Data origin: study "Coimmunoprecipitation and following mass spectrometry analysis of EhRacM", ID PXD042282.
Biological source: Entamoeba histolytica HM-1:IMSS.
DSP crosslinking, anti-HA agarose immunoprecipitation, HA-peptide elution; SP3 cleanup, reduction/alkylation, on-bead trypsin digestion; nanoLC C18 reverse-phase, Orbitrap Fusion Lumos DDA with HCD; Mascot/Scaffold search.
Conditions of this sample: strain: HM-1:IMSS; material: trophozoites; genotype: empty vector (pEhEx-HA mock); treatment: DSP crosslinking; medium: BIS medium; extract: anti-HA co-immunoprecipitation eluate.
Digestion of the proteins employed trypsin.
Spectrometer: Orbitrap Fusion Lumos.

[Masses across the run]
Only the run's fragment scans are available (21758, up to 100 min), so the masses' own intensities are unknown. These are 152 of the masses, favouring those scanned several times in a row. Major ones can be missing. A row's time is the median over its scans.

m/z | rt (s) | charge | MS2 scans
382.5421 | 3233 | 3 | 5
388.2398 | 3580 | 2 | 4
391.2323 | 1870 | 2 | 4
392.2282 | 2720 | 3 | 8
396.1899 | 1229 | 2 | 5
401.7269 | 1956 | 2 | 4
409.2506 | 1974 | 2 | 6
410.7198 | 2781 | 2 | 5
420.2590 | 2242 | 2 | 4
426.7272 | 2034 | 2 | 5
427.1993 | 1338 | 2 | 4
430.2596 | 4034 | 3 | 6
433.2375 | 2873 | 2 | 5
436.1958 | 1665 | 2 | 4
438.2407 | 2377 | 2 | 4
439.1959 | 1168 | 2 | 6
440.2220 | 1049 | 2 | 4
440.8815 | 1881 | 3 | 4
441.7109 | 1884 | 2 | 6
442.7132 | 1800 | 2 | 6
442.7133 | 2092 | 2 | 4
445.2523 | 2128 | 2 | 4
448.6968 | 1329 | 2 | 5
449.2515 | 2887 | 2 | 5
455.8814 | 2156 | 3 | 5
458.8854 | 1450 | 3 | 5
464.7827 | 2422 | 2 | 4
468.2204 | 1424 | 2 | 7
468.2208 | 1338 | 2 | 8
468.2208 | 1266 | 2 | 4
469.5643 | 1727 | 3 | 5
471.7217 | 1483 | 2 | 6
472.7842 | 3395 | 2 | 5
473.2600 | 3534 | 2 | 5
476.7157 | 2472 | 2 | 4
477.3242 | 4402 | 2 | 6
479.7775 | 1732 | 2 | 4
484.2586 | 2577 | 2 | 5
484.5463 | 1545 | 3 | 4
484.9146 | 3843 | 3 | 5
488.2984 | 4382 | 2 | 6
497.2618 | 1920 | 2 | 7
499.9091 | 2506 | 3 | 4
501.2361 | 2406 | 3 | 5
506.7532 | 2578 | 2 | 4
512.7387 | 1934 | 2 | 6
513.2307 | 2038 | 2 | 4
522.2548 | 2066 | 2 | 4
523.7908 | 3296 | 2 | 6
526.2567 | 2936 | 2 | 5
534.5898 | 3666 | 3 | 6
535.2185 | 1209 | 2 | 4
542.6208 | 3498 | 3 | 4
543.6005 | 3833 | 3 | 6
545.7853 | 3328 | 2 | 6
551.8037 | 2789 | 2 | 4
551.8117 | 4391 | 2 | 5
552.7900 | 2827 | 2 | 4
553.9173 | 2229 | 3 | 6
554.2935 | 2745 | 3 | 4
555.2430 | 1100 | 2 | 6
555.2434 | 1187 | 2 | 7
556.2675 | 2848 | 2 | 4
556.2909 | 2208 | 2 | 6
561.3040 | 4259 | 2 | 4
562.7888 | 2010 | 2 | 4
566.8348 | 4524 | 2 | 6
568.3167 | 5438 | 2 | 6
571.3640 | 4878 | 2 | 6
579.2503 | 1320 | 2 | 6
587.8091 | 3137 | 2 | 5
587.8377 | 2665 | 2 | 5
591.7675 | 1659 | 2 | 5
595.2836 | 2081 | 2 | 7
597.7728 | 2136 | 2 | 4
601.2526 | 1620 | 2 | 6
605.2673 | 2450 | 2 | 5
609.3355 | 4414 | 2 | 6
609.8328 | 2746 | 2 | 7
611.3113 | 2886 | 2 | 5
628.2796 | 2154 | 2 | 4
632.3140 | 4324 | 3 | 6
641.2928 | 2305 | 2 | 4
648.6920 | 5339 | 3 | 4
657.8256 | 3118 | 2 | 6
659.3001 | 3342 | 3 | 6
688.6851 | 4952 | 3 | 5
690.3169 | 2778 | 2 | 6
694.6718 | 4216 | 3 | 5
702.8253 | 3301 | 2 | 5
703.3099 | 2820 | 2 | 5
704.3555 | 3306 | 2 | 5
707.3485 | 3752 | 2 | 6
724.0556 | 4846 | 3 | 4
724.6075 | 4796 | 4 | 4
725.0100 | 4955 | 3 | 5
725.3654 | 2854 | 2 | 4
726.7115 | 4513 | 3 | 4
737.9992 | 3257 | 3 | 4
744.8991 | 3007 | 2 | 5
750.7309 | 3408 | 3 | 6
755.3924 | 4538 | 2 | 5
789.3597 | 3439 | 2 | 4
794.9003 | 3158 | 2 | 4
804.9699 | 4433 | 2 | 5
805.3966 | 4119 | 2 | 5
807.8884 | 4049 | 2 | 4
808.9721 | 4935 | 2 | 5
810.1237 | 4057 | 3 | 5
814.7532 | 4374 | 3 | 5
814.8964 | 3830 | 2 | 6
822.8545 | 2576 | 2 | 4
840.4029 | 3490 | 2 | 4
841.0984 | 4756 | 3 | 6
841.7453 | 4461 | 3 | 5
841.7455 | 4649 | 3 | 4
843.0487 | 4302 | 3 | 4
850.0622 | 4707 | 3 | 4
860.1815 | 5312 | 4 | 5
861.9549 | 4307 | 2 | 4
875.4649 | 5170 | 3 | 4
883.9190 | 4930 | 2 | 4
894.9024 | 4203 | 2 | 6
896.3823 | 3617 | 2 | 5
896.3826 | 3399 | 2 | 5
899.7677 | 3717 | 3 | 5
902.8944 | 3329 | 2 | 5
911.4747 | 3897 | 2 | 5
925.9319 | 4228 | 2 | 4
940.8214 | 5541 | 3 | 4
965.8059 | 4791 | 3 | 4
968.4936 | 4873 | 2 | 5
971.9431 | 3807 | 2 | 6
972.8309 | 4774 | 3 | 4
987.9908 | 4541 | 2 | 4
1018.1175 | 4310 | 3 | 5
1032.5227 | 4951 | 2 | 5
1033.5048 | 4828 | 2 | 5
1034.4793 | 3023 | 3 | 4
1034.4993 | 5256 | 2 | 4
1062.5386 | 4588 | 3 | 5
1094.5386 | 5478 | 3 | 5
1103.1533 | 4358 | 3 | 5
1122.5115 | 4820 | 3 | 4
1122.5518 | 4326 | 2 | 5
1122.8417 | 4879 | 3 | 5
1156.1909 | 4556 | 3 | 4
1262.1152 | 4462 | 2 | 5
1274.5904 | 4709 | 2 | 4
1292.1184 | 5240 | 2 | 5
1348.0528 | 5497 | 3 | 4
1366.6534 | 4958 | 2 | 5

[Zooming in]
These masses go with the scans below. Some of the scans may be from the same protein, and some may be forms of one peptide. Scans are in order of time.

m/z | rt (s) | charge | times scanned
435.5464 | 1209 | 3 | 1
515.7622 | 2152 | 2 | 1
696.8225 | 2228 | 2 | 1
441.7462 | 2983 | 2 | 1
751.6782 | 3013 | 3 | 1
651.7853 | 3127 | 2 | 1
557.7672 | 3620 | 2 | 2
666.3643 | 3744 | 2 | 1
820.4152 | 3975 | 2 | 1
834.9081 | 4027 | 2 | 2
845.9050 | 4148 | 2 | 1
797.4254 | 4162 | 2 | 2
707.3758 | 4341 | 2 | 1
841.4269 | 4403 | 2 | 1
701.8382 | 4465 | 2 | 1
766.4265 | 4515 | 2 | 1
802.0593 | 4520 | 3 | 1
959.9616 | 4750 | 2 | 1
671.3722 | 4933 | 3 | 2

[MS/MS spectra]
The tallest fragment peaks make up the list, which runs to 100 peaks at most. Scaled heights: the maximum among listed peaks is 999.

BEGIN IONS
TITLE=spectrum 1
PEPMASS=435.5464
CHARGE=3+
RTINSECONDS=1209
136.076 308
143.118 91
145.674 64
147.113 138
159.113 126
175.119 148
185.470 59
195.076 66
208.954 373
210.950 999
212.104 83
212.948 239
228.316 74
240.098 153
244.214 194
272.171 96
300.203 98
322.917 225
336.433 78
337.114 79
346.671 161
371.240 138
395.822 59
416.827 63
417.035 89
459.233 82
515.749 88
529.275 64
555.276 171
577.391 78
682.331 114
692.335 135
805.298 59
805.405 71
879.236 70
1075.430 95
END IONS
Annotation: 147.113 y1 +K; 555.276 y5; 692.335 y6 +H; 346.671 y6++; 515.749 y9-NH3++; 240.098 b2-H2O; 136.076 imm. Y
Top hit: EQNQIHGSTYK
Posterior probability: 90%
Source protein: Uncharacterized protein (EHI_125710, C4LVV8)

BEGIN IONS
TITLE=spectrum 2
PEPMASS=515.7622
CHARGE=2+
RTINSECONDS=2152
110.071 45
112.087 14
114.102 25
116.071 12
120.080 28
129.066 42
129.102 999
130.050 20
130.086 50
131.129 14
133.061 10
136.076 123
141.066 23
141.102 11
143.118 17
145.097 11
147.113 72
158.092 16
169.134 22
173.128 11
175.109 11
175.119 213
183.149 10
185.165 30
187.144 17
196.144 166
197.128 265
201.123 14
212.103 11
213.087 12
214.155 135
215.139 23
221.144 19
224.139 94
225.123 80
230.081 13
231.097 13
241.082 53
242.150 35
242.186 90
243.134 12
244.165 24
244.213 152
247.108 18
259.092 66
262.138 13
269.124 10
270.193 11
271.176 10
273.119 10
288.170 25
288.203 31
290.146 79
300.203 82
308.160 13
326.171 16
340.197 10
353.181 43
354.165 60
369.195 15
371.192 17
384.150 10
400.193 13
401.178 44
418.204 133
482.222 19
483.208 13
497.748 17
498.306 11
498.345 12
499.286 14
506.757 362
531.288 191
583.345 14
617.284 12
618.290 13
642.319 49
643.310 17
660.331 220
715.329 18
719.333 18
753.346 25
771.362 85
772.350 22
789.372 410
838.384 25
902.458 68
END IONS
Annotation: 175.119 y1 +R; 290.146 y2 +D; 418.204 y3 +Q; 531.288 y4 +L; 660.331 y5 +E; 789.372 y6 +E; 902.458 y7 +L; 242.150 b2 +QL; 371.192 b3 +E; 158.092 y1-NH3; 273.119 y2-NH3; 400.193 y3-H2O; 401.178 y3-NH3; 642.319 y5-H2O; 643.310 y5-NH3; 771.362 y6-H2O; 772.350 y6-NH3; 224.139 b2-H2O; 225.123 b2-NH3; 353.181 b3-H2O; 354.165 b3-NH3; 482.222 b4-H2O; 483.208 b4-NH3; 214.155 a2; 506.757 prec-H2O++; 215.139 internal LE-CO; 231.097 internal EE-CO; 241.082 internal EE-H2O; 243.134 internal LE; 259.092 internal EE; 112.087 imm. R-NH3
Top hit: QLEELQDR
Posterior probability: 99%
Source protein: Uncharacterized protein (EHI_021430, C4M057)

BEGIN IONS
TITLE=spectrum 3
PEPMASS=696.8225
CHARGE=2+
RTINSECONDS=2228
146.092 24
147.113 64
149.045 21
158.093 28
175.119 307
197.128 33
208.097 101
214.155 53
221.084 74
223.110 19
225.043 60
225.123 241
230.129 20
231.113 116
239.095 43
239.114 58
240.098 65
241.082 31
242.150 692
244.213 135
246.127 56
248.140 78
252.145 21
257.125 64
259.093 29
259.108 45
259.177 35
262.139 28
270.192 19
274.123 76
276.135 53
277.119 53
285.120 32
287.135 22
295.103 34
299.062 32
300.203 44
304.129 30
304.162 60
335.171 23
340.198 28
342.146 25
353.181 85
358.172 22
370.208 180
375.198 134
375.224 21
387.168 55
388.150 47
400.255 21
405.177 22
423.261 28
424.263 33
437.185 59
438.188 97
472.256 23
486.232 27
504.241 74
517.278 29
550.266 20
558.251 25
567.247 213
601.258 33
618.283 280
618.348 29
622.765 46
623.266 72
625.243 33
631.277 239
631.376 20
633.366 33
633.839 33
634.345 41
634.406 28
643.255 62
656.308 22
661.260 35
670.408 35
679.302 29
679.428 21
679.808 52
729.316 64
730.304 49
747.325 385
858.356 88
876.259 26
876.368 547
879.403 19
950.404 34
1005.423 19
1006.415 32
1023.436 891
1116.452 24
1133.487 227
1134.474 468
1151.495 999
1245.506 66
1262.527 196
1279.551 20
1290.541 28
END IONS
Annotation: 175.119 y1 +R; 304.162 y2 +E; 375.198 y3 +A; 504.241 y4 +E; 618.283 y5 +N; 747.325 y6 +E; 876.368 y7 +E; 1023.436 y8 +F; 1151.495 y9 +Q; 1279.551 y10 +Q; 242.150 b2 +LQ; 370.208 b3 +Q; 517.278 b4 +F; 158.093 y1-NH3; 287.135 y2-NH3; 358.172 y3-NH3; 486.232 y4-H2O; 601.258 y5-NH3; 729.316 y6-H2O; 730.304 y6-NH3; 858.356 y7-H2O; 1005.423 y8-H2O; 1006.415 y8-NH3; 1133.487 y9-H2O; 1134.474 y9-NH3; 567.247 y9-H2O++; 1262.527 y10-NH3; 631.277 y10-H2O++; 225.123 b2-NH3; 353.181 b3-NH3; 214.155 a2; 241.082 internal EE-H2O; 248.140 internal QF-CO; 257.125 internal QQ; 259.093 internal EE; 259.108 internal FE-H2O; 276.135 internal QF; 277.119 internal FE; 387.168 internal QFE-H2O; 405.177 internal QFE
Top hit: LQQFEENEAER
Posterior probability: 99%
Source protein: Uncharacterized protein (EHI_015420, B1N399)

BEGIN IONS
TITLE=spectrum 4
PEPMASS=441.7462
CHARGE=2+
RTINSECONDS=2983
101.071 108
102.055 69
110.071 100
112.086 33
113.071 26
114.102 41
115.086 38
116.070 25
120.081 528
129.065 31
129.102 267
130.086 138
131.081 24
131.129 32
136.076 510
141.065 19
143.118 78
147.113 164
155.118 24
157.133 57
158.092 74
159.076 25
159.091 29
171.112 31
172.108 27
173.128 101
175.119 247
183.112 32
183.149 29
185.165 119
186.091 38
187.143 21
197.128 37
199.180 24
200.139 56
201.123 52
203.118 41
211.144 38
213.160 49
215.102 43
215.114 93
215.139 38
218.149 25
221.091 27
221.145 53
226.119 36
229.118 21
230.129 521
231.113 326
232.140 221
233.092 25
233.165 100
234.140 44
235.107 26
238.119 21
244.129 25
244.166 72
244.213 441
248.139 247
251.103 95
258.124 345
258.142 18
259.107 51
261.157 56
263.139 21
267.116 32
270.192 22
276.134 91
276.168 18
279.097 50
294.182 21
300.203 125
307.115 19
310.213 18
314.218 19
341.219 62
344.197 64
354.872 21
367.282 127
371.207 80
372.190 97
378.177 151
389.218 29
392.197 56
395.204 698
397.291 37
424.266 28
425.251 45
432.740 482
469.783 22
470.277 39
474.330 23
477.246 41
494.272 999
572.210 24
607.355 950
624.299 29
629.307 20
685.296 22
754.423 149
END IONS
Annotation: 175.119 y1 +R; 232.140 y2 +G; 395.204 y3 +Y; 494.272 y4 +V; 607.355 y5 +I; 754.423 y6 +F; 276.134 b2 +QF; 389.218 b3 +I; 158.092 y1-NH3; 215.114 y2-NH3; 378.177 y3-NH3; 477.246 y4-NH3; 258.124 b2-H2O; 259.107 b2-NH3; 371.207 b3-H2O; 372.190 b3-NH3; 470.277 b4-H2O; 101.071 a1; 248.139 a2; 432.740 prec-H2O++; 185.165 internal IV-CO; 213.160 internal IV; 221.091 internal YG; 263.139 internal VY; 112.086 imm. R-NH3; 120.081 imm. F; 136.076 imm. Y
Top hit: QFIVYGR
Posterior probability: 99%
Source protein: Uncharacterized protein (EHI_015420, B1N399)

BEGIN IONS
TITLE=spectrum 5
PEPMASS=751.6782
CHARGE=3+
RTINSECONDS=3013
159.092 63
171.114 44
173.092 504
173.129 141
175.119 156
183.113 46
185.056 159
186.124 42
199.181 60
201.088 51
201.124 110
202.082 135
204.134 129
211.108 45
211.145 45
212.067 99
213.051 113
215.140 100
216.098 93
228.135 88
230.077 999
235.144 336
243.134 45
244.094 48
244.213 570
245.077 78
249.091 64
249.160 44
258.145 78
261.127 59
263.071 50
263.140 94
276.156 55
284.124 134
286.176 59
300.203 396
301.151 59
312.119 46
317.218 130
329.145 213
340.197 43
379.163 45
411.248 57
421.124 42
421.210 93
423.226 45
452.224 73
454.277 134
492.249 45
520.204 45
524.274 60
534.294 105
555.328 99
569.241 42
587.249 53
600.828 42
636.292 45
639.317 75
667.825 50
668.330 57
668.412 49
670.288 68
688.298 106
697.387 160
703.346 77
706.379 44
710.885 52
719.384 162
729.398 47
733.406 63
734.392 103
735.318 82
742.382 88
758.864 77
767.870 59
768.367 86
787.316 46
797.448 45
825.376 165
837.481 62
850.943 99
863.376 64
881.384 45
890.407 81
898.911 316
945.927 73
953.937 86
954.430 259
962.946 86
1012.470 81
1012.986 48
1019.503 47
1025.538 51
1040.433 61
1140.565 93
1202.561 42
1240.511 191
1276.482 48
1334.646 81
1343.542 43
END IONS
Annotation: 204.134 y2 +GK; 317.218 y3 +L; 454.277 y4 +H; 555.328 y5 +T; 668.412 y6 +L; 797.448 y7 +E; 1025.538 y9 +NN; 1140.565 y10 +D; 639.317 y11++ +H; 1334.646 y12 +G; 667.825 y12++; 703.346 y13++ +A; 767.870 y14++ +E; 825.376 y15++ +D; 898.911 y16++ +F; 962.946 y17++ +Q; 1012.470 y18++ +V; 230.077 b2 +DN; 329.145 b3 +V; 186.124 y2-H2O; 758.864 y14-H2O++; 890.407 y16-NH3++; 953.937 y17-H2O++; 954.430 y17-NH3++; 212.067 b2-H2O; 213.051 b2-NH3; 312.119 b3-NH3; 587.249 b5-NH3; 202.082 a2; 301.151 a3; 520.204 internal QFDE; 668.330 y12++ isotope; 768.367 y14++ isotope
Top hit: DNVQFDEAGHDNNELTHLGK
Posterior probability: 99%
Source protein: Uncharacterized protein (EHI_015420, B1N399)

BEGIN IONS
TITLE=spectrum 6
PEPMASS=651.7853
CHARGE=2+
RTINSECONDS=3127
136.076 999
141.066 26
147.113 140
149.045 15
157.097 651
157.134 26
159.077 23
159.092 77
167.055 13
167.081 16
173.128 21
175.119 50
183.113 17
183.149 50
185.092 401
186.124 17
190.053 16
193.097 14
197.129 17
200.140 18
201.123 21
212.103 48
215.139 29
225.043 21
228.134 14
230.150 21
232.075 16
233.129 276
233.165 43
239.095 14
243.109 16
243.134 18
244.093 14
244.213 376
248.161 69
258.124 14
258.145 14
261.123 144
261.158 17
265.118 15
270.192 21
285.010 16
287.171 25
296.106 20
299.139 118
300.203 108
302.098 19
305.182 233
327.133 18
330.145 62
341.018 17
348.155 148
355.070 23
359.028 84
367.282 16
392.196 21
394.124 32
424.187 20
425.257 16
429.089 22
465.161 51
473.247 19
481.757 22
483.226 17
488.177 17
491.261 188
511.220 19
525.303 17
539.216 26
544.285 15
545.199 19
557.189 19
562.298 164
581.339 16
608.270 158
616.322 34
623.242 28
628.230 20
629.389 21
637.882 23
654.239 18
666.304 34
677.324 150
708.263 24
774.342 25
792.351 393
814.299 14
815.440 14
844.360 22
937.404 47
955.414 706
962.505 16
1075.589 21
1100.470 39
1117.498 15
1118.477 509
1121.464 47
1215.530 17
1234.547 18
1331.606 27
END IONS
Annotation: 147.113 y1 +K; 248.161 y2 +T; 305.182 y3 +G; 491.261 y4 +W; 562.298 y5 +A; 677.324 y6 +D; 792.351 y7 +D; 955.414 y8 +Y; 1118.477 y9 +Y; 1215.530 y10 +P; 608.270 y10++; 185.092 b2 +SP; 348.155 b3 +Y; 511.220 b4 +Y; 230.150 y2-H2O; 287.171 y3-H2O; 473.247 y4-H2O; 544.285 y5-H2O; 774.342 y7-H2O; 937.404 y8-H2O; 1100.470 y9-H2O; 167.081 b2-H2O; 330.145 b3-H2O; 157.097 a2; 483.226 a4; 141.066 internal GT-H2O; 159.077 internal GT; 233.129 internal PY-CO; 258.124 internal AW; 261.123 internal PY; 299.139 internal YY-CO; 302.098 internal DDA; 327.133 internal YY; 394.124 internal YDD; 424.187 internal PYY; 465.161 internal YDDA; 488.177 internal DDAW; 539.216 internal PYYD; 557.189 internal YYDD; 654.239 internal PYYDD; 136.076 imm. Y; 159.092 imm. W
Top hit: SPYYDDAWGTK
Posterior probability: 99%
Source protein: Uncharacterized protein (EHI_015420, B1N399)

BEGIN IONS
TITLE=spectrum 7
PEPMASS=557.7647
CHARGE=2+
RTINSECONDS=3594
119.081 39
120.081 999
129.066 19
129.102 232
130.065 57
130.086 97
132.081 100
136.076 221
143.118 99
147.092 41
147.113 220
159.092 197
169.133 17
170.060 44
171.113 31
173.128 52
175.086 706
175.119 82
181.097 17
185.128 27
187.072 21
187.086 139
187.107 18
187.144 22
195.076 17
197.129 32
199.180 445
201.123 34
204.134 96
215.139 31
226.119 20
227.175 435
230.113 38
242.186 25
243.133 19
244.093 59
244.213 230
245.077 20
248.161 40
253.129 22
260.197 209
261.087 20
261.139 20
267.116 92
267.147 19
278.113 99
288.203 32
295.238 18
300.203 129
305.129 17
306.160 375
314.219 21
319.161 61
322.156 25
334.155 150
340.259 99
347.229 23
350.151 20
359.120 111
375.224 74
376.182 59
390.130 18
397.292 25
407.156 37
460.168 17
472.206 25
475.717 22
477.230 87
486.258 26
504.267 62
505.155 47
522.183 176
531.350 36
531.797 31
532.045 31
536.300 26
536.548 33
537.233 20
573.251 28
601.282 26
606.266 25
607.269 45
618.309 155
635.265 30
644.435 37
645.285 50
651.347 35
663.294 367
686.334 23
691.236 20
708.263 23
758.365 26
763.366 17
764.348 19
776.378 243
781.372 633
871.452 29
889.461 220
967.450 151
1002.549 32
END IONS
Annotation: 147.113 y1 +K; 260.197 y2 +I; 375.224 y3 +D; 504.267 y4 +E; 618.309 y5 +N; 781.372 y6 +Y; 967.450 y7 +W; 334.155 b2 +FW; 129.102 y1-H2O; 130.086 y1-NH3; 242.186 y2-H2O; 486.258 y4-H2O; 601.282 y5-NH3; 763.366 y6-H2O; 764.348 y6-NH3; 475.717 y7-NH3++; 306.160 a2; 359.120 internal NED; 407.156 internal YNE; 472.206 internal NEDI; 522.183 internal YNED; 120.081 imm. F; 136.076 imm. Y; 159.092 imm. W
Top hit: FWYNEDIK
Posterior probability: 99%
Source protein: Uncharacterized protein (EHI_015420, B1N399)

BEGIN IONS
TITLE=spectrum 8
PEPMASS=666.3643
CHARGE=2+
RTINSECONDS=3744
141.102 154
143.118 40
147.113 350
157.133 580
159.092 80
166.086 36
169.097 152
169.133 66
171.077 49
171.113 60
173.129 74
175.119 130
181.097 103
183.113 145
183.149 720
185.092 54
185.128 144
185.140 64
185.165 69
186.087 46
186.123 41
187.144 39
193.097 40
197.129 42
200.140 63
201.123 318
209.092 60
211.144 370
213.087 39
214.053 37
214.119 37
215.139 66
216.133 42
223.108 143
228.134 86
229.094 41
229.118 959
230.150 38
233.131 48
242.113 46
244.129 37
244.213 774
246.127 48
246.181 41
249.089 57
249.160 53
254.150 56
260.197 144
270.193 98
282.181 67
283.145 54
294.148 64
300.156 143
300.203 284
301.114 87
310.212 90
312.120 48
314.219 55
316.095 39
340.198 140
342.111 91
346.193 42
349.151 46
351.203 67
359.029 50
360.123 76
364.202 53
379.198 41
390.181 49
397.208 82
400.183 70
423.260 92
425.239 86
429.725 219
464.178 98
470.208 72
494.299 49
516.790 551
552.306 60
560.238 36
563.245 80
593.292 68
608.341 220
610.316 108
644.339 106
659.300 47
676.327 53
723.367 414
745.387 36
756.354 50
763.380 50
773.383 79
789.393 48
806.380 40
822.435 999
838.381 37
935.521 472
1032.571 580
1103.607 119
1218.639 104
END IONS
Annotation: 147.113 y1 +K; 260.197 y2 +I; 423.260 y3 +Y; 494.299 y4 +A; 608.341 y5 +N; 723.367 y6 +D; 822.435 y7 +V; 935.521 y8 +I; 1032.571 y9 +P; 516.790 y9++; 1103.607 y10 +A; 552.306 y10++; 1218.639 y11 +D; 229.118 b2 +LD; 300.156 b3 +A; 397.208 b4 +P; 379.198 b4-H2O; 201.123 a2; 141.102 internal AP-CO; 169.097 internal AP; 183.149 internal PI-CO; 186.087 internal NA; 211.144 internal PI; 282.181 internal API; 301.114 internal DNA; 310.212 internal PIV; 349.151 internal NAY; 400.183 internal VDNA; 425.239 internal PIVD; 464.178 internal DNAY; 610.316 internal PIVDNA
Top hit: LDAPIVDNAYIK
Posterior probability: 99%
Source protein: Uncharacterized protein (EHI_015420, B1N399)

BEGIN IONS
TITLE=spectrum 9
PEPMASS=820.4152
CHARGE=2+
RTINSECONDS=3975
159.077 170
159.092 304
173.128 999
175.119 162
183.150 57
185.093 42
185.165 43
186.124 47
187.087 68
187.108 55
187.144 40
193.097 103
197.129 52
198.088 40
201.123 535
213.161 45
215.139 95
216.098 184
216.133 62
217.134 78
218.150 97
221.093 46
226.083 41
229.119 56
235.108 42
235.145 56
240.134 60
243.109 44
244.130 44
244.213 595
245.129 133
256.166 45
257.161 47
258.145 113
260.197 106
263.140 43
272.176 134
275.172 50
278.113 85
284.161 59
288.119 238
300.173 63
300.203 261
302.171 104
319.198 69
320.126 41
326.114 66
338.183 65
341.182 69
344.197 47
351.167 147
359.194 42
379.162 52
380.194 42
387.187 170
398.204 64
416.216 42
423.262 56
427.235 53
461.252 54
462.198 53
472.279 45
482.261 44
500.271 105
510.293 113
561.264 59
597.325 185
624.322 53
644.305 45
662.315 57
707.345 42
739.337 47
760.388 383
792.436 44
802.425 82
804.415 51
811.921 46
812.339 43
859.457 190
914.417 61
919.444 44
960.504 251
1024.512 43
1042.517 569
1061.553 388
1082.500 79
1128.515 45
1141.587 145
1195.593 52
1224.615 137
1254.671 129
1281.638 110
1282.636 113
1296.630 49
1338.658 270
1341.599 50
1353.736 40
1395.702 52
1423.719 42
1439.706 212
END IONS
Annotation: 260.197 y2 +LK; 423.262 y3 +Y; 510.293 y4 +S; 597.325 y5 +S; 760.388 y6 +Y; 859.457 y7 +V; 960.504 y8 +T; 1061.553 y9 +T; 1224.615 y10 +Y; 1281.638 y11 +G; 1338.658 y12 +G; 1439.706 y13 +T; 201.123 b2 +SL; 302.171 b3 +T; 359.194 b4 +G; 416.216 b5 +G; 284.161 b3-H2O; 341.182 b4-H2O; 398.204 b5-H2O; 561.264 b6-H2O; 662.315 b7-H2O; 173.128 a2; 198.088 internal TGG-H2O; 216.098 internal TGG; 278.113 internal GGY; 379.162 internal TGGY; 1282.636 y11 isotope
Top hit: SLTGGYTTVYSSYLK
Posterior probability: 99%
Source protein: Uncharacterized protein (EHI_015420, B1N399)

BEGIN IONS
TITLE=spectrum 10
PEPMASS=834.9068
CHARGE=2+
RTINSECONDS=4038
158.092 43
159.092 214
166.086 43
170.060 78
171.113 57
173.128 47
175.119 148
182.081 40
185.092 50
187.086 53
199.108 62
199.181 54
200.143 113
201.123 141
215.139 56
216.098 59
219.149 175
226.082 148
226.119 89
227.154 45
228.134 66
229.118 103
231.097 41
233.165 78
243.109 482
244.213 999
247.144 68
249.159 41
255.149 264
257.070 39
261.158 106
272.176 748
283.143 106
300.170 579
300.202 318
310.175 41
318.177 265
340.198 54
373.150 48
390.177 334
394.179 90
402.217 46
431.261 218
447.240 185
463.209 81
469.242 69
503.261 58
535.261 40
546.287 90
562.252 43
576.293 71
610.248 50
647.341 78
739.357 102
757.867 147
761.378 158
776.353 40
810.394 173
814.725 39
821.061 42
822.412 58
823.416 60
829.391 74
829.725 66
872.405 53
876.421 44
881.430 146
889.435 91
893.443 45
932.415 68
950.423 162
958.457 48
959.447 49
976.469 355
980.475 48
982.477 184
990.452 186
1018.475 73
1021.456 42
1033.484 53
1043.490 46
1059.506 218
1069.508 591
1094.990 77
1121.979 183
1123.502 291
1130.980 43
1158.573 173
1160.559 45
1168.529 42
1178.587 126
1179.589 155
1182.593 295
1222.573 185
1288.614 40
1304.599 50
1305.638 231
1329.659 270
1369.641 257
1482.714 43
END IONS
Annotation: 261.158 y2 +NK; 318.177 y3 +G; 431.261 y4 +I; 546.287 y5 +D; 647.341 y6 +T; 761.378 y7 +N; 889.435 y8 +Q; 976.469 y9 +S; 562.252 y10++ +M(ox); 1222.573 y11 +V; 1369.641 y12 +F; 1482.714 y13 +L; 300.170 b2 +WL; 447.240 b3 +F; 872.405 y8-NH3; 958.457 y9-H2O; 959.447 y9-NH3; 1059.506 y10-CH4SO; 1158.573 y11-CH4SO; 1305.638 y12-CH4SO; 272.176 a2; 394.179 internal FVM(ox); 159.092 imm. W
Top hit: WLFVM(ox)SQNTDIGNK
Posterior probability: 99%
Source protein: Uncharacterized protein (EHI_015420, B1N399)
Likely co-fragmented peptide: VETGILKPGTIVQFAPSGVSSEC(cam)K/3 at m/z 835.44, with 229.118 b2; 610.248 y5; 950.423 y9; 1021.456 y10; 1168.529 y11

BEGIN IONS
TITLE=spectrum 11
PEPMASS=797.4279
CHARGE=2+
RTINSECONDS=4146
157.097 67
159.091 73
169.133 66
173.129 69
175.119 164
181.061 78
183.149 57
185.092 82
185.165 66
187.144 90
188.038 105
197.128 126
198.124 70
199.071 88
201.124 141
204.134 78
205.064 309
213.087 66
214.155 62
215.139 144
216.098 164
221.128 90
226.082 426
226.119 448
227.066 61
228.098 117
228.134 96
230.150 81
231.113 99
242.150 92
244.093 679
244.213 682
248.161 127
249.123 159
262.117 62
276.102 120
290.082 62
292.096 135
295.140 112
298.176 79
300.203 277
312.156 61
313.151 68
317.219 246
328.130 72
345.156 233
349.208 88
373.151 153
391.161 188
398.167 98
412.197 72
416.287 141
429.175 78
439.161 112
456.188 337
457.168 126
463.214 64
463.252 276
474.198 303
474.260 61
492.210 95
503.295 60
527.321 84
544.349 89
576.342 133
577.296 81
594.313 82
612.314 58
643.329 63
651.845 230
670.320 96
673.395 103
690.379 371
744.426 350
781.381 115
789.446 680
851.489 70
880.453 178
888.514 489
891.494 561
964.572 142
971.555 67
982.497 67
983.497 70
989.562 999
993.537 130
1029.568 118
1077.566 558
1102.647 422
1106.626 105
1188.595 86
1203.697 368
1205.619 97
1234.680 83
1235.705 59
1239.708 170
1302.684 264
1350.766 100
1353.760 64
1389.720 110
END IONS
Annotation: 248.161 y2 +TK; 349.208 y3 +T; 463.252 y4 +N; 690.379 y6 +NL; 789.446 y7 +V; 888.514 y8 +V; 989.562 y9 +T; 1102.647 y10 +L; 1203.697 y11 +T; 1350.766 y12 +F; 244.093 b2 +EN; 391.161 b3 +F; 492.210 b4 +T; 230.150 y2-H2O; 971.555 y9-H2O; 226.082 b2-H2O; 227.066 b2-NH3; 373.151 b3-H2O; 474.198 b4-H2O; 216.098 a2
Top hit: ENFTLTVVNLNTTK
Posterior probability: 99%
Source protein: Uncharacterized protein (EHI_015420, B1N399)
Likely co-fragmented peptide: ETQGALIVYDITNR/2 at m/z 796.92, with 175.119 y1; 503.295 y4; 781.381 y6; 880.453 y7; 993.537 y8; 1106.626 y9; 1234.680 y11

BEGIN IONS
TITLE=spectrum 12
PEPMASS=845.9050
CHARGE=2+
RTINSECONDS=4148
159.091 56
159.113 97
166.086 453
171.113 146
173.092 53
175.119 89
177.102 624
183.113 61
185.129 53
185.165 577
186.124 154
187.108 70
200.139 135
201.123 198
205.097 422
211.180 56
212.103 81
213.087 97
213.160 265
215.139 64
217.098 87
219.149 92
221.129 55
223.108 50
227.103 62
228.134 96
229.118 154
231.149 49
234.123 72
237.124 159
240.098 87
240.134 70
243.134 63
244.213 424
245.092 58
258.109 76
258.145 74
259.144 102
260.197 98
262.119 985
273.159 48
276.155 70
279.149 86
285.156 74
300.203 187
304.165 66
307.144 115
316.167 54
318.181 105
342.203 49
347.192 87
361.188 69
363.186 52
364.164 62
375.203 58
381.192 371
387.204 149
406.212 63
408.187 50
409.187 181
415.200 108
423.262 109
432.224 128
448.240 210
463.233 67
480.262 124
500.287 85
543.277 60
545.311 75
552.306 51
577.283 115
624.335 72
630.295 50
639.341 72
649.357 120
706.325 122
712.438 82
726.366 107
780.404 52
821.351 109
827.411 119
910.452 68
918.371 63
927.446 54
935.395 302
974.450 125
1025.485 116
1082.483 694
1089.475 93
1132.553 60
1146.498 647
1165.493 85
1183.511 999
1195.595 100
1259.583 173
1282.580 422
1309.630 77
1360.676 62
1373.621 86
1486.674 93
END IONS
Annotation: 260.197 y2 +IK; 423.262 y3 +Y; 552.306 y4 +E; 639.341 y5 +S; 726.366 y6 +S; 827.411 y7 +T; 974.450 y8 +M(ox); 1089.475 y9 +D; 1146.498 y10 +G; 1259.583 y11 +L; 630.295 y11++; 1373.621 y12 +N; 171.113 b2 +GI; 318.181 b3 +F; 432.224 b4 +N; 545.311 b5 +L; 910.452 y8-CH4SO; 1025.485 y9-CH4SO; 1309.630 y12-CH4SO; 415.200 b4-NH3
Top hit: GIFNLGDM(ox)TSSEYIK
Posterior probability: 99%
Source protein: Uncharacterized protein (EHI_015420, B1N399)
Likely co-fragmented peptide: GFGFVTFNDEETAEK/2 at m/z 845.88, with 205.097 b2; 262.119 b3; 276.155 y2; 347.192 y3; 409.187 b4; 448.240 y4; 577.283 y5; 706.325 y6; 821.351 y7; 935.395 y8; 1183.511 y10; 1282.580 y11; 1486.674 y13

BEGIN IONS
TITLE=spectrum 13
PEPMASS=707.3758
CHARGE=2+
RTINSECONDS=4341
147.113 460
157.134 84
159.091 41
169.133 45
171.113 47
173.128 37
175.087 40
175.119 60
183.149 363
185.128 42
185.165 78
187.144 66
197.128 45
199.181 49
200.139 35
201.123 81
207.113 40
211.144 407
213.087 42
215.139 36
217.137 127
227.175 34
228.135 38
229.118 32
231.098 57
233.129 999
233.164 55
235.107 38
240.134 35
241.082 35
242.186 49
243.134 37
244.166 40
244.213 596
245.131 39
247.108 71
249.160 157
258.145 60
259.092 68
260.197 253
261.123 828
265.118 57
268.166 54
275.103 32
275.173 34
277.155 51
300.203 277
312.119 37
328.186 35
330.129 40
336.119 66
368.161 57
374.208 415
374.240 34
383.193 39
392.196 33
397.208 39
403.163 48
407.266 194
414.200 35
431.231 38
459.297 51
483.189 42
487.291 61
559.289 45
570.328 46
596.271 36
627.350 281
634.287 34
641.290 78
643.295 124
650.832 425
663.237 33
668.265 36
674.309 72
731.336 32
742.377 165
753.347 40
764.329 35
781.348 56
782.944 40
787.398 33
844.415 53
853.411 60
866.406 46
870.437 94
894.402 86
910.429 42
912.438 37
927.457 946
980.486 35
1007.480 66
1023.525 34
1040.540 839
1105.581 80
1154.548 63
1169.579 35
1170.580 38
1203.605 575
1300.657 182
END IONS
Annotation: 147.113 y1 +K; 260.197 y2 +L; 407.266 y3 +F; 570.328 y4 +Y; 627.350 y5 +G; 742.377 y6 +D; 870.437 y7 +Q; 927.457 y8 +G; 1040.540 y9 +L; 1203.605 y10 +Y; 1300.657 y11 +P; 650.832 y11++; 211.144 b2 +IP; 374.208 b3 +Y; 487.291 b4 +L; 787.398 b7 +GQD; 844.415 b8 +G; 1007.480 b9 +Y; 1154.548 b10 +F; 242.186 y2-H2O; 853.411 y7-NH3; 910.429 y8-NH3; 183.149 a2; 459.297 a4; 171.113 internal LG; 233.129 internal PY-CO; 249.160 internal YL-CO; 261.123 internal PY; 277.155 internal YL; 336.119 internal DGY; 368.161 internal GYF; 414.200 internal LGQD; 431.231 internal PYLG; 483.189 internal DGYF; 559.289 internal PYLGQ
Top hit: IPYLGQDGYFLK
Posterior probability: 99%
Source protein: Uncharacterized protein (EHI_021430, C4M057)

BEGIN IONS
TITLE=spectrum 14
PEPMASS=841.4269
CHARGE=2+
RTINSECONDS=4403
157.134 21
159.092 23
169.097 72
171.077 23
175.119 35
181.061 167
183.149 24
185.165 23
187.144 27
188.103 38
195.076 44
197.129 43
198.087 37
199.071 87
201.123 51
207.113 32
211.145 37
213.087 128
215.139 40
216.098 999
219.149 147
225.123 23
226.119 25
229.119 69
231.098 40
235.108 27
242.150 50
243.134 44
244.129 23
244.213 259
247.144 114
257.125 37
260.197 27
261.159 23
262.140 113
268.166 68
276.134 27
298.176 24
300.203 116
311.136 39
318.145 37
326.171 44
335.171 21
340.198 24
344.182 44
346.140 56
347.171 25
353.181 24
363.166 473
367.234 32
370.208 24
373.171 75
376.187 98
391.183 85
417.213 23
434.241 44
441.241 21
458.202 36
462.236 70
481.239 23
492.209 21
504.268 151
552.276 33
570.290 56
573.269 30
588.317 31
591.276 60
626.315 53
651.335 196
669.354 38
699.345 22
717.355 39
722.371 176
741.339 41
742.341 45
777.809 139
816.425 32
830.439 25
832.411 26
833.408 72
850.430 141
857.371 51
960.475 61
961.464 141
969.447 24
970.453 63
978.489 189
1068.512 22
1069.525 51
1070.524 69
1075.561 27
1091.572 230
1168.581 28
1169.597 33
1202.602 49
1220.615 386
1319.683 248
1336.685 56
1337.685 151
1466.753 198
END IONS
Annotation: 262.140 y2 +DK; 391.183 y3 +E; 504.268 y4 +L; 651.335 y5 +F; 722.371 y6 +A; 850.430 y7 +Q; 978.489 y8 +Q; 1091.572 y9 +I; 1220.615 y10 +E; 1319.683 y11 +V; 1466.753 y12 +F; 216.098 b2 +SQ; 363.166 b3 +F; 462.236 b4 +V; 591.276 b5 +E; 960.475 b8 +IQQ; 244.129 y2-H2O; 373.171 y3-H2O; 833.408 y7-NH3; 961.464 y8-NH3; 481.239 y8-NH3++; 1202.602 y10-H2O; 198.087 b2-H2O; 199.071 b2-NH3; 346.140 b3-NH3; 573.269 b5-H2O; 188.103 a2; 335.171 a3; 434.241 a4; 201.123 internal VE-CO; 215.139 internal EI-CO; 219.149 internal FV-CO; 225.123 internal EI-H2O; 229.119 internal VE; 242.150 internal IQ; 243.134 internal EI; 247.144 internal FV; 257.125 internal QQ; 261.159 internal FL; 276.134 internal QF; 347.171 internal QAF; 370.208 internal IQQ; 376.187 internal FVE
Top hit: SQFVEIQQAFLEDK
Posterior probability: 99%
Source protein: Uncharacterized protein (EHI_021430, C4M057)

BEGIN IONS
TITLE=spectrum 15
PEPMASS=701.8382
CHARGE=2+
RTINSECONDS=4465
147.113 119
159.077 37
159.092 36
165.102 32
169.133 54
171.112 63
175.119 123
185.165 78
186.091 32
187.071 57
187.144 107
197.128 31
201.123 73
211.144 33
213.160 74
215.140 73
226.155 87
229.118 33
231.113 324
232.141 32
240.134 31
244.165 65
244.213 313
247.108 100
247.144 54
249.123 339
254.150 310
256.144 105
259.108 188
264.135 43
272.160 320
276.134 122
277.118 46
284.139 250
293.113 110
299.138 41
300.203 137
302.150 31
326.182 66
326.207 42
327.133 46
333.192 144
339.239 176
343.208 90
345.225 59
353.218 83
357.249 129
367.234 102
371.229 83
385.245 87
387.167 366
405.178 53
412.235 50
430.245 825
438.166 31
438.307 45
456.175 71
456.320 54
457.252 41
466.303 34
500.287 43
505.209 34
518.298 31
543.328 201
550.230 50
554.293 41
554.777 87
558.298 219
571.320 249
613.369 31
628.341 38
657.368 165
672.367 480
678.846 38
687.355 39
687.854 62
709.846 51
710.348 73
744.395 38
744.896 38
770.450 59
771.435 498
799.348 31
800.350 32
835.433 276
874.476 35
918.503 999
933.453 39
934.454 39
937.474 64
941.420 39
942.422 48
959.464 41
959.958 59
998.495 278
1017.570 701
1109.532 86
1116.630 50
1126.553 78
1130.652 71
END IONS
Annotation: 147.113 y1 +K; 333.192 y2 +W; 430.245 y3 +P; 543.328 y4 +L; 672.367 y5 +E; 835.433 y6 +Y; 998.495 y7 +Y; 1126.553 y8 +Q; 277.118 b2 +EF; 405.178 b3 +Q; 412.235 y3-H2O; 1109.532 y8-NH3; 554.777 y8-H2O++; 259.108 b2-H2O; 387.167 b3-H2O; 550.230 b4-H2O; 249.123 a2; 438.166 internal YYE-H2O; 456.175 internal YYE; 159.092 imm. W
Top hit: EFQYYELPWK
Posterior probability: 99%
Source protein: Uncharacterized protein (EHI_021430, C4M057)
Likely co-fragmented peptide: LGTIVFVTPELGR/2 at m/z 701.41, with 171.112 b2; 175.119 y1; 232.141 y2; 272.160 b3; 345.225 y3; 385.245 b4; 571.320 y5; 771.435 y7; 918.503 y8; 1017.570 y9; 1130.652 y10

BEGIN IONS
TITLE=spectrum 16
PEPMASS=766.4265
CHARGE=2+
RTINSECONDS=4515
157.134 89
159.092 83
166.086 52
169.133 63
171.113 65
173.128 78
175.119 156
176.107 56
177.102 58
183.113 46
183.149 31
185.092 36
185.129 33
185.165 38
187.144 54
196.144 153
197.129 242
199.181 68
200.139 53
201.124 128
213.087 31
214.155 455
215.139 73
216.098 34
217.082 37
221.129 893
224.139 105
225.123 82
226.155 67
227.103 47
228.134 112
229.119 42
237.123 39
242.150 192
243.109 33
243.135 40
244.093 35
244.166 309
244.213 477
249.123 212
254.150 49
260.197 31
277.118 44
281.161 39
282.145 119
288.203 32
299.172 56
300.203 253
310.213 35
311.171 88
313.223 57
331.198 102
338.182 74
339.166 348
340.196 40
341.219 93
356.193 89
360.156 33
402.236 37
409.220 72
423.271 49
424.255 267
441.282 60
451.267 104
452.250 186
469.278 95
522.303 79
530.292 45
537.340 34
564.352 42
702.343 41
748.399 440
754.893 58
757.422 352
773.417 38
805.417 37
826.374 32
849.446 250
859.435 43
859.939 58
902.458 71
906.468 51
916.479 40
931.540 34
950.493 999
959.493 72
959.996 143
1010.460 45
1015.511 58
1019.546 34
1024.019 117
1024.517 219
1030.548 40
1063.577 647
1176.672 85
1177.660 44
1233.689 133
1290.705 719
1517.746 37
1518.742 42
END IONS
Annotation: 175.119 y1 +R; 409.220 y3 +FS; 522.303 y4 +I; 748.399 y6 +PE; 849.446 y7 +T; 950.493 y8 +T; 1063.577 y9 +I; 1176.672 y10 +L; 1233.689 y11 +G; 1290.705 y12 +G; 242.150 b2 +QL; 299.172 b3 +G; 356.193 b4 +G; 469.278 b5 +L; 224.139 b2-H2O; 225.123 b2-NH3; 281.161 b3-H2O; 282.145 b3-NH3; 338.182 b4-H2O; 339.166 b4-NH3; 451.267 b5-H2O; 452.250 b5-NH3; 564.352 b6-H2O; 214.155 a2; 441.282 a5; 757.422 prec-H2O++; 171.113 internal LG; 187.144 internal IT-CO; 197.129 internal IT-H2O; 215.139 internal IT; 227.103 internal PE; 228.134 internal LGG; 243.135 internal EI; 341.219 internal LGGL
Top hit: QLGGLITTPEIFSR
Posterior probability: 99%
Source protein: Uncharacterized protein (EHI_125710, C4LVV8)

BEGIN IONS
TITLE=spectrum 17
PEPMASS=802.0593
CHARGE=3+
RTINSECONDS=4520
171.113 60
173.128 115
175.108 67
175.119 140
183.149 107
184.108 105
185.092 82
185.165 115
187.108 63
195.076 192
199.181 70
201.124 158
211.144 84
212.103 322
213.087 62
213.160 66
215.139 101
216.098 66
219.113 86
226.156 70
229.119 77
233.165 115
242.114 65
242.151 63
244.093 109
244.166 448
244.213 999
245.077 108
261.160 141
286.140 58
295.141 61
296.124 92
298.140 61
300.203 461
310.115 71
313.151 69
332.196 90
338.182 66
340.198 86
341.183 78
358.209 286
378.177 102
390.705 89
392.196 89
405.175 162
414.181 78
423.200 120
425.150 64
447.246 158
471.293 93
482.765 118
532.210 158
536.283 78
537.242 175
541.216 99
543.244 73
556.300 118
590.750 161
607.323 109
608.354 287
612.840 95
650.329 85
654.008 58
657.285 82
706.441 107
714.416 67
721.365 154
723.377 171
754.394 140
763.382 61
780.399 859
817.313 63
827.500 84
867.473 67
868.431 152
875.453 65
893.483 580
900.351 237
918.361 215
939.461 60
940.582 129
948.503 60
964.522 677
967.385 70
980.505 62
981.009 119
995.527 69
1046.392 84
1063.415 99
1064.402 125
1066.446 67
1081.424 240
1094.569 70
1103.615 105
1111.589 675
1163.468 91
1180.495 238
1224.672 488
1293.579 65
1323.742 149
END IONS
Annotation: 244.166 y2 +PK; 358.209 y3 +N; 471.293 y4 +I; 608.354 y5 +H; 723.377 y6 +D; 780.399 y7 +G; 390.705 y7++; 893.483 y8 +I; 447.246 y8++; 964.522 y9 +A; 482.765 y9++; 1111.589 y10 +F; 556.300 y10++; 1224.672 y11 +L; 612.840 y11++; 1323.742 y12 +V; 212.103 b2 +NP; 313.151 b3 +T; 657.285 b6 +TNE; 817.313 b7 +C(cam); 918.361 b8 +T; 1081.424 b9 +Y; 1180.495 b10 +V; 1293.579 b11 +L; 226.156 y2-H2O; 340.198 y3-H2O; 341.183 y3-NH3; 1094.569 y10-NH3; 195.076 b2-NH3; 295.141 b3-H2O; 296.124 b3-NH3; 900.351 b8-H2O; 1063.415 b9-H2O; 1064.402 b9-NH3; 1163.468 b10-NH3; 184.108 a2; 171.113 internal IG; 185.165 internal VL-CO; 213.160 internal VL; 216.098 internal TN; 219.113 internal FA; 233.165 internal LF-CO; 242.151 internal AIG; 244.093 internal NE; 261.160 internal LF; 286.140 internal IGD; 310.115 internal GDH; 332.196 internal LFA; 423.200 internal IGDH; 425.150 internal C(cam)TY; 543.244 internal PTTNE
Top hit: NPTTNEC(cam)TYVLFAIGDHINPK
Posterior probability: 75%
Competing matches: PNTTNEC(cam)TYVLFAIGDHINPK (prob. 25%)
Source protein: Uncharacterized protein (EHI_015420, B1N399), if the peptide is right

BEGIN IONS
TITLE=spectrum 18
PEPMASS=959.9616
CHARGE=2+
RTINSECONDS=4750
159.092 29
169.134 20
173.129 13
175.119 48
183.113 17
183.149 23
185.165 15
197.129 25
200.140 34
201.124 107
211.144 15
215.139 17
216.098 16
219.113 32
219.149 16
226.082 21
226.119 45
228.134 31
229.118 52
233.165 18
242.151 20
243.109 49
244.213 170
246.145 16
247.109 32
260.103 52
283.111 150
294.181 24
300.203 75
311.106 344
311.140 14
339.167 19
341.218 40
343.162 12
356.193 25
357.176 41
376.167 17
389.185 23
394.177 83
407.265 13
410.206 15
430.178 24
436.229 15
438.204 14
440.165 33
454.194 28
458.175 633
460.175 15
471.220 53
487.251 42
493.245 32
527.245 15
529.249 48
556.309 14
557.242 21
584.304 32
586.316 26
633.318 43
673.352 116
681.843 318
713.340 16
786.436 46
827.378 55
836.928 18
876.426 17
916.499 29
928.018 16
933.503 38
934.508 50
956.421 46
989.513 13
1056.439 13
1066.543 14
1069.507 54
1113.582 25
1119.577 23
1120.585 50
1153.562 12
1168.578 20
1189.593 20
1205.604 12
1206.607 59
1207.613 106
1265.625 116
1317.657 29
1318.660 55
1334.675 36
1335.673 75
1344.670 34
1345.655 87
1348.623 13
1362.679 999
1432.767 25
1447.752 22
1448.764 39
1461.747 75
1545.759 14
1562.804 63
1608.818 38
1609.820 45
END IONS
Annotation: 175.119 y1 +R; 436.229 y4 +GFG; 713.340 y6 +NY; 827.378 y7 +N; 956.421 y8 +E; 1069.507 y9 +L; 1168.578 y10 +V; 1265.625 y11 +P; 633.318 y11++; 1362.679 y12 +P; 681.843 y12++; 1461.747 y13 +V; 1608.818 y14 +F; 311.106 b2 +M(ox)Y; 458.175 b3 +F; 557.242 b4 +V; 1344.670 y12-H2O; 1345.655 y12-NH3; 247.109 b2-CH4SO; 394.177 b3-CH4SO; 440.165 b3-H2O; 493.245 b4-CH4SO; 283.111 a2; 430.178 a3; 529.249 a4; 169.134 internal VP-CO; 197.129 internal VP; 294.181 internal VPP; 311.140 internal YF; 339.167 internal LEN-H2O; 357.176 internal LEN; 407.265 internal PPVL; 410.206 internal YFV; 471.220 internal LENN; 1609.820 y14 isotope
Top hit: M(ox)YFVPPVLENNYGFGR
Posterior probability: 99%
Source protein: Uncharacterized protein (EHI_015420, B1N399)

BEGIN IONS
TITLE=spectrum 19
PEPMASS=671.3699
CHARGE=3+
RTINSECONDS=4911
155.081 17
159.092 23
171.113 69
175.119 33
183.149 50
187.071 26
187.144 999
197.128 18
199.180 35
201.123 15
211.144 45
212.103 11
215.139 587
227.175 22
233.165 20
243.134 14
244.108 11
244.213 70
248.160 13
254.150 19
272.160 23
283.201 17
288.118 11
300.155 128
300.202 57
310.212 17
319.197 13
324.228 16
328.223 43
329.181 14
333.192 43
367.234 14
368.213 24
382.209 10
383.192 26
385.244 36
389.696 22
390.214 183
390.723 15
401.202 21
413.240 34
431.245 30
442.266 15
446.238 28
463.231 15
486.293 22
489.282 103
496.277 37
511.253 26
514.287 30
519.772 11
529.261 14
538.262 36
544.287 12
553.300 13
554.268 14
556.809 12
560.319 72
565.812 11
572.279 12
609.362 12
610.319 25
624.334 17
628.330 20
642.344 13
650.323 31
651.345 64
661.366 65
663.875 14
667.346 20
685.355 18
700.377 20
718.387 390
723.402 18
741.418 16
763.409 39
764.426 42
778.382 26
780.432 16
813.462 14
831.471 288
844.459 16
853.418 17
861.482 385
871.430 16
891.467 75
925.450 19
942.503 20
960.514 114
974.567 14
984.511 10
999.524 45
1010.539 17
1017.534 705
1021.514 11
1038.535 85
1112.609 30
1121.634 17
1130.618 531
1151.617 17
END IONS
Annotation: 175.119 y1 +R; 538.262 y4 +FSE; 651.345 y5 +L; 764.426 y6 +L; 861.482 y7 +P; 431.245 y7++; 974.567 y8 +I; 1121.634 y9 +F; 211.144 b2 +LP; 650.323 b6; 763.409 b7 +I; 382.209 b7++; 891.467 b8 +Q; 446.238 b8++; 1038.535 b9 +F; 519.772 b9++; 1151.617 b10 +I; 844.459 y7-NH3; 1021.514 b9-NH3; 183.149 a2; 1010.539 a9
Top hit: LPTHSNIQFIPLLFSER
Posterior probability: 99%
Source protein: Uncharacterized protein (EHI_125710, C4LVV8)

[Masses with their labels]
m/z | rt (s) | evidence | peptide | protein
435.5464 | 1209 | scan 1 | EQNQIHGSTYK | Uncharacterized protein (C4LVV8)
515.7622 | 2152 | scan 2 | QLEELQDR | Uncharacterized protein (C4M057)
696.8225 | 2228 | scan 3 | LQQFEENEAER | Uncharacterized protein (B1N399)
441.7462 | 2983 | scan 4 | QFIVYGR | Uncharacterized protein (B1N399)
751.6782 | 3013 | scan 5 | DNVQFDEAGHDNNELTHLGK | Uncharacterized protein (B1N399)
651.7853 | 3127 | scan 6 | SPYYDDAWGTK | Uncharacterized protein (B1N399)
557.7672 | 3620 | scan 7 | FWYNEDIK | Uncharacterized protein (B1N399)
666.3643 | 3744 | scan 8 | LDAPIVDNAYIK | Uncharacterized protein (B1N399)
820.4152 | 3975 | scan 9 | SLTGGYTTVYSSYLK | Uncharacterized protein (B1N399)
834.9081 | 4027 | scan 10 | WLFVM(ox)SQNTDIGNK | Uncharacterized protein (B1N399)
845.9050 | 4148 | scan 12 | GIFNLGDM(ox)TSSEYIK | Uncharacterized protein (B1N399)
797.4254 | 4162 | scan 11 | ENFTLTVVNLNTTK | Uncharacterized protein (B1N399)
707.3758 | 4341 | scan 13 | IPYLGQDGYFLK | Uncharacterized protein (C4M057)
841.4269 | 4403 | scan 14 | SQFVEIQQAFLEDK | Uncharacterized protein (C4M057)
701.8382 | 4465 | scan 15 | EFQYYELPWK | Uncharacterized protein (C4M057)
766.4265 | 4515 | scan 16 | QLGGLITTPEIFSR | Uncharacterized protein (C4LVV8)
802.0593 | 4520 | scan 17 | NPTTNEC(cam)TYVLFAIGDHINPK (uncertain) | Uncharacterized protein (B1N399), if the peptide is right
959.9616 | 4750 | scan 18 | M(ox)YFVPPVLENNYGFGR | Uncharacterized protein (B1N399)
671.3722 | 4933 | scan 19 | LPTHSNIQFIPLLFSER | Uncharacterized protein (C4LVV8)

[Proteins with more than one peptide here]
- Scans 1, 16 and 19: 3 peptides of Uncharacterized protein (EHI_125710, C4LVV8). These scans cover residues 98-114, 215-225 and 237-250 of its 295 residues.
- Scans 2, 13, 14 and 15: 4 peptides of Uncharacterized protein (EHI_021430, C4M057). These scans cover residues 14-27, 59-66, 187-196 and 271-282 of its 364 residues.
- Scans 3, 4, 5, 6, 7, 8, 9, 10, 11, 12 and 18: 11 peptides of Uncharacterized protein (EHI_015420, B1N399). These scans cover residues 73-94, 154-185, 235-245, 254-290, 389-404, 619-629 and 730-743 of its 757 residues. Scan 17 may belong here too.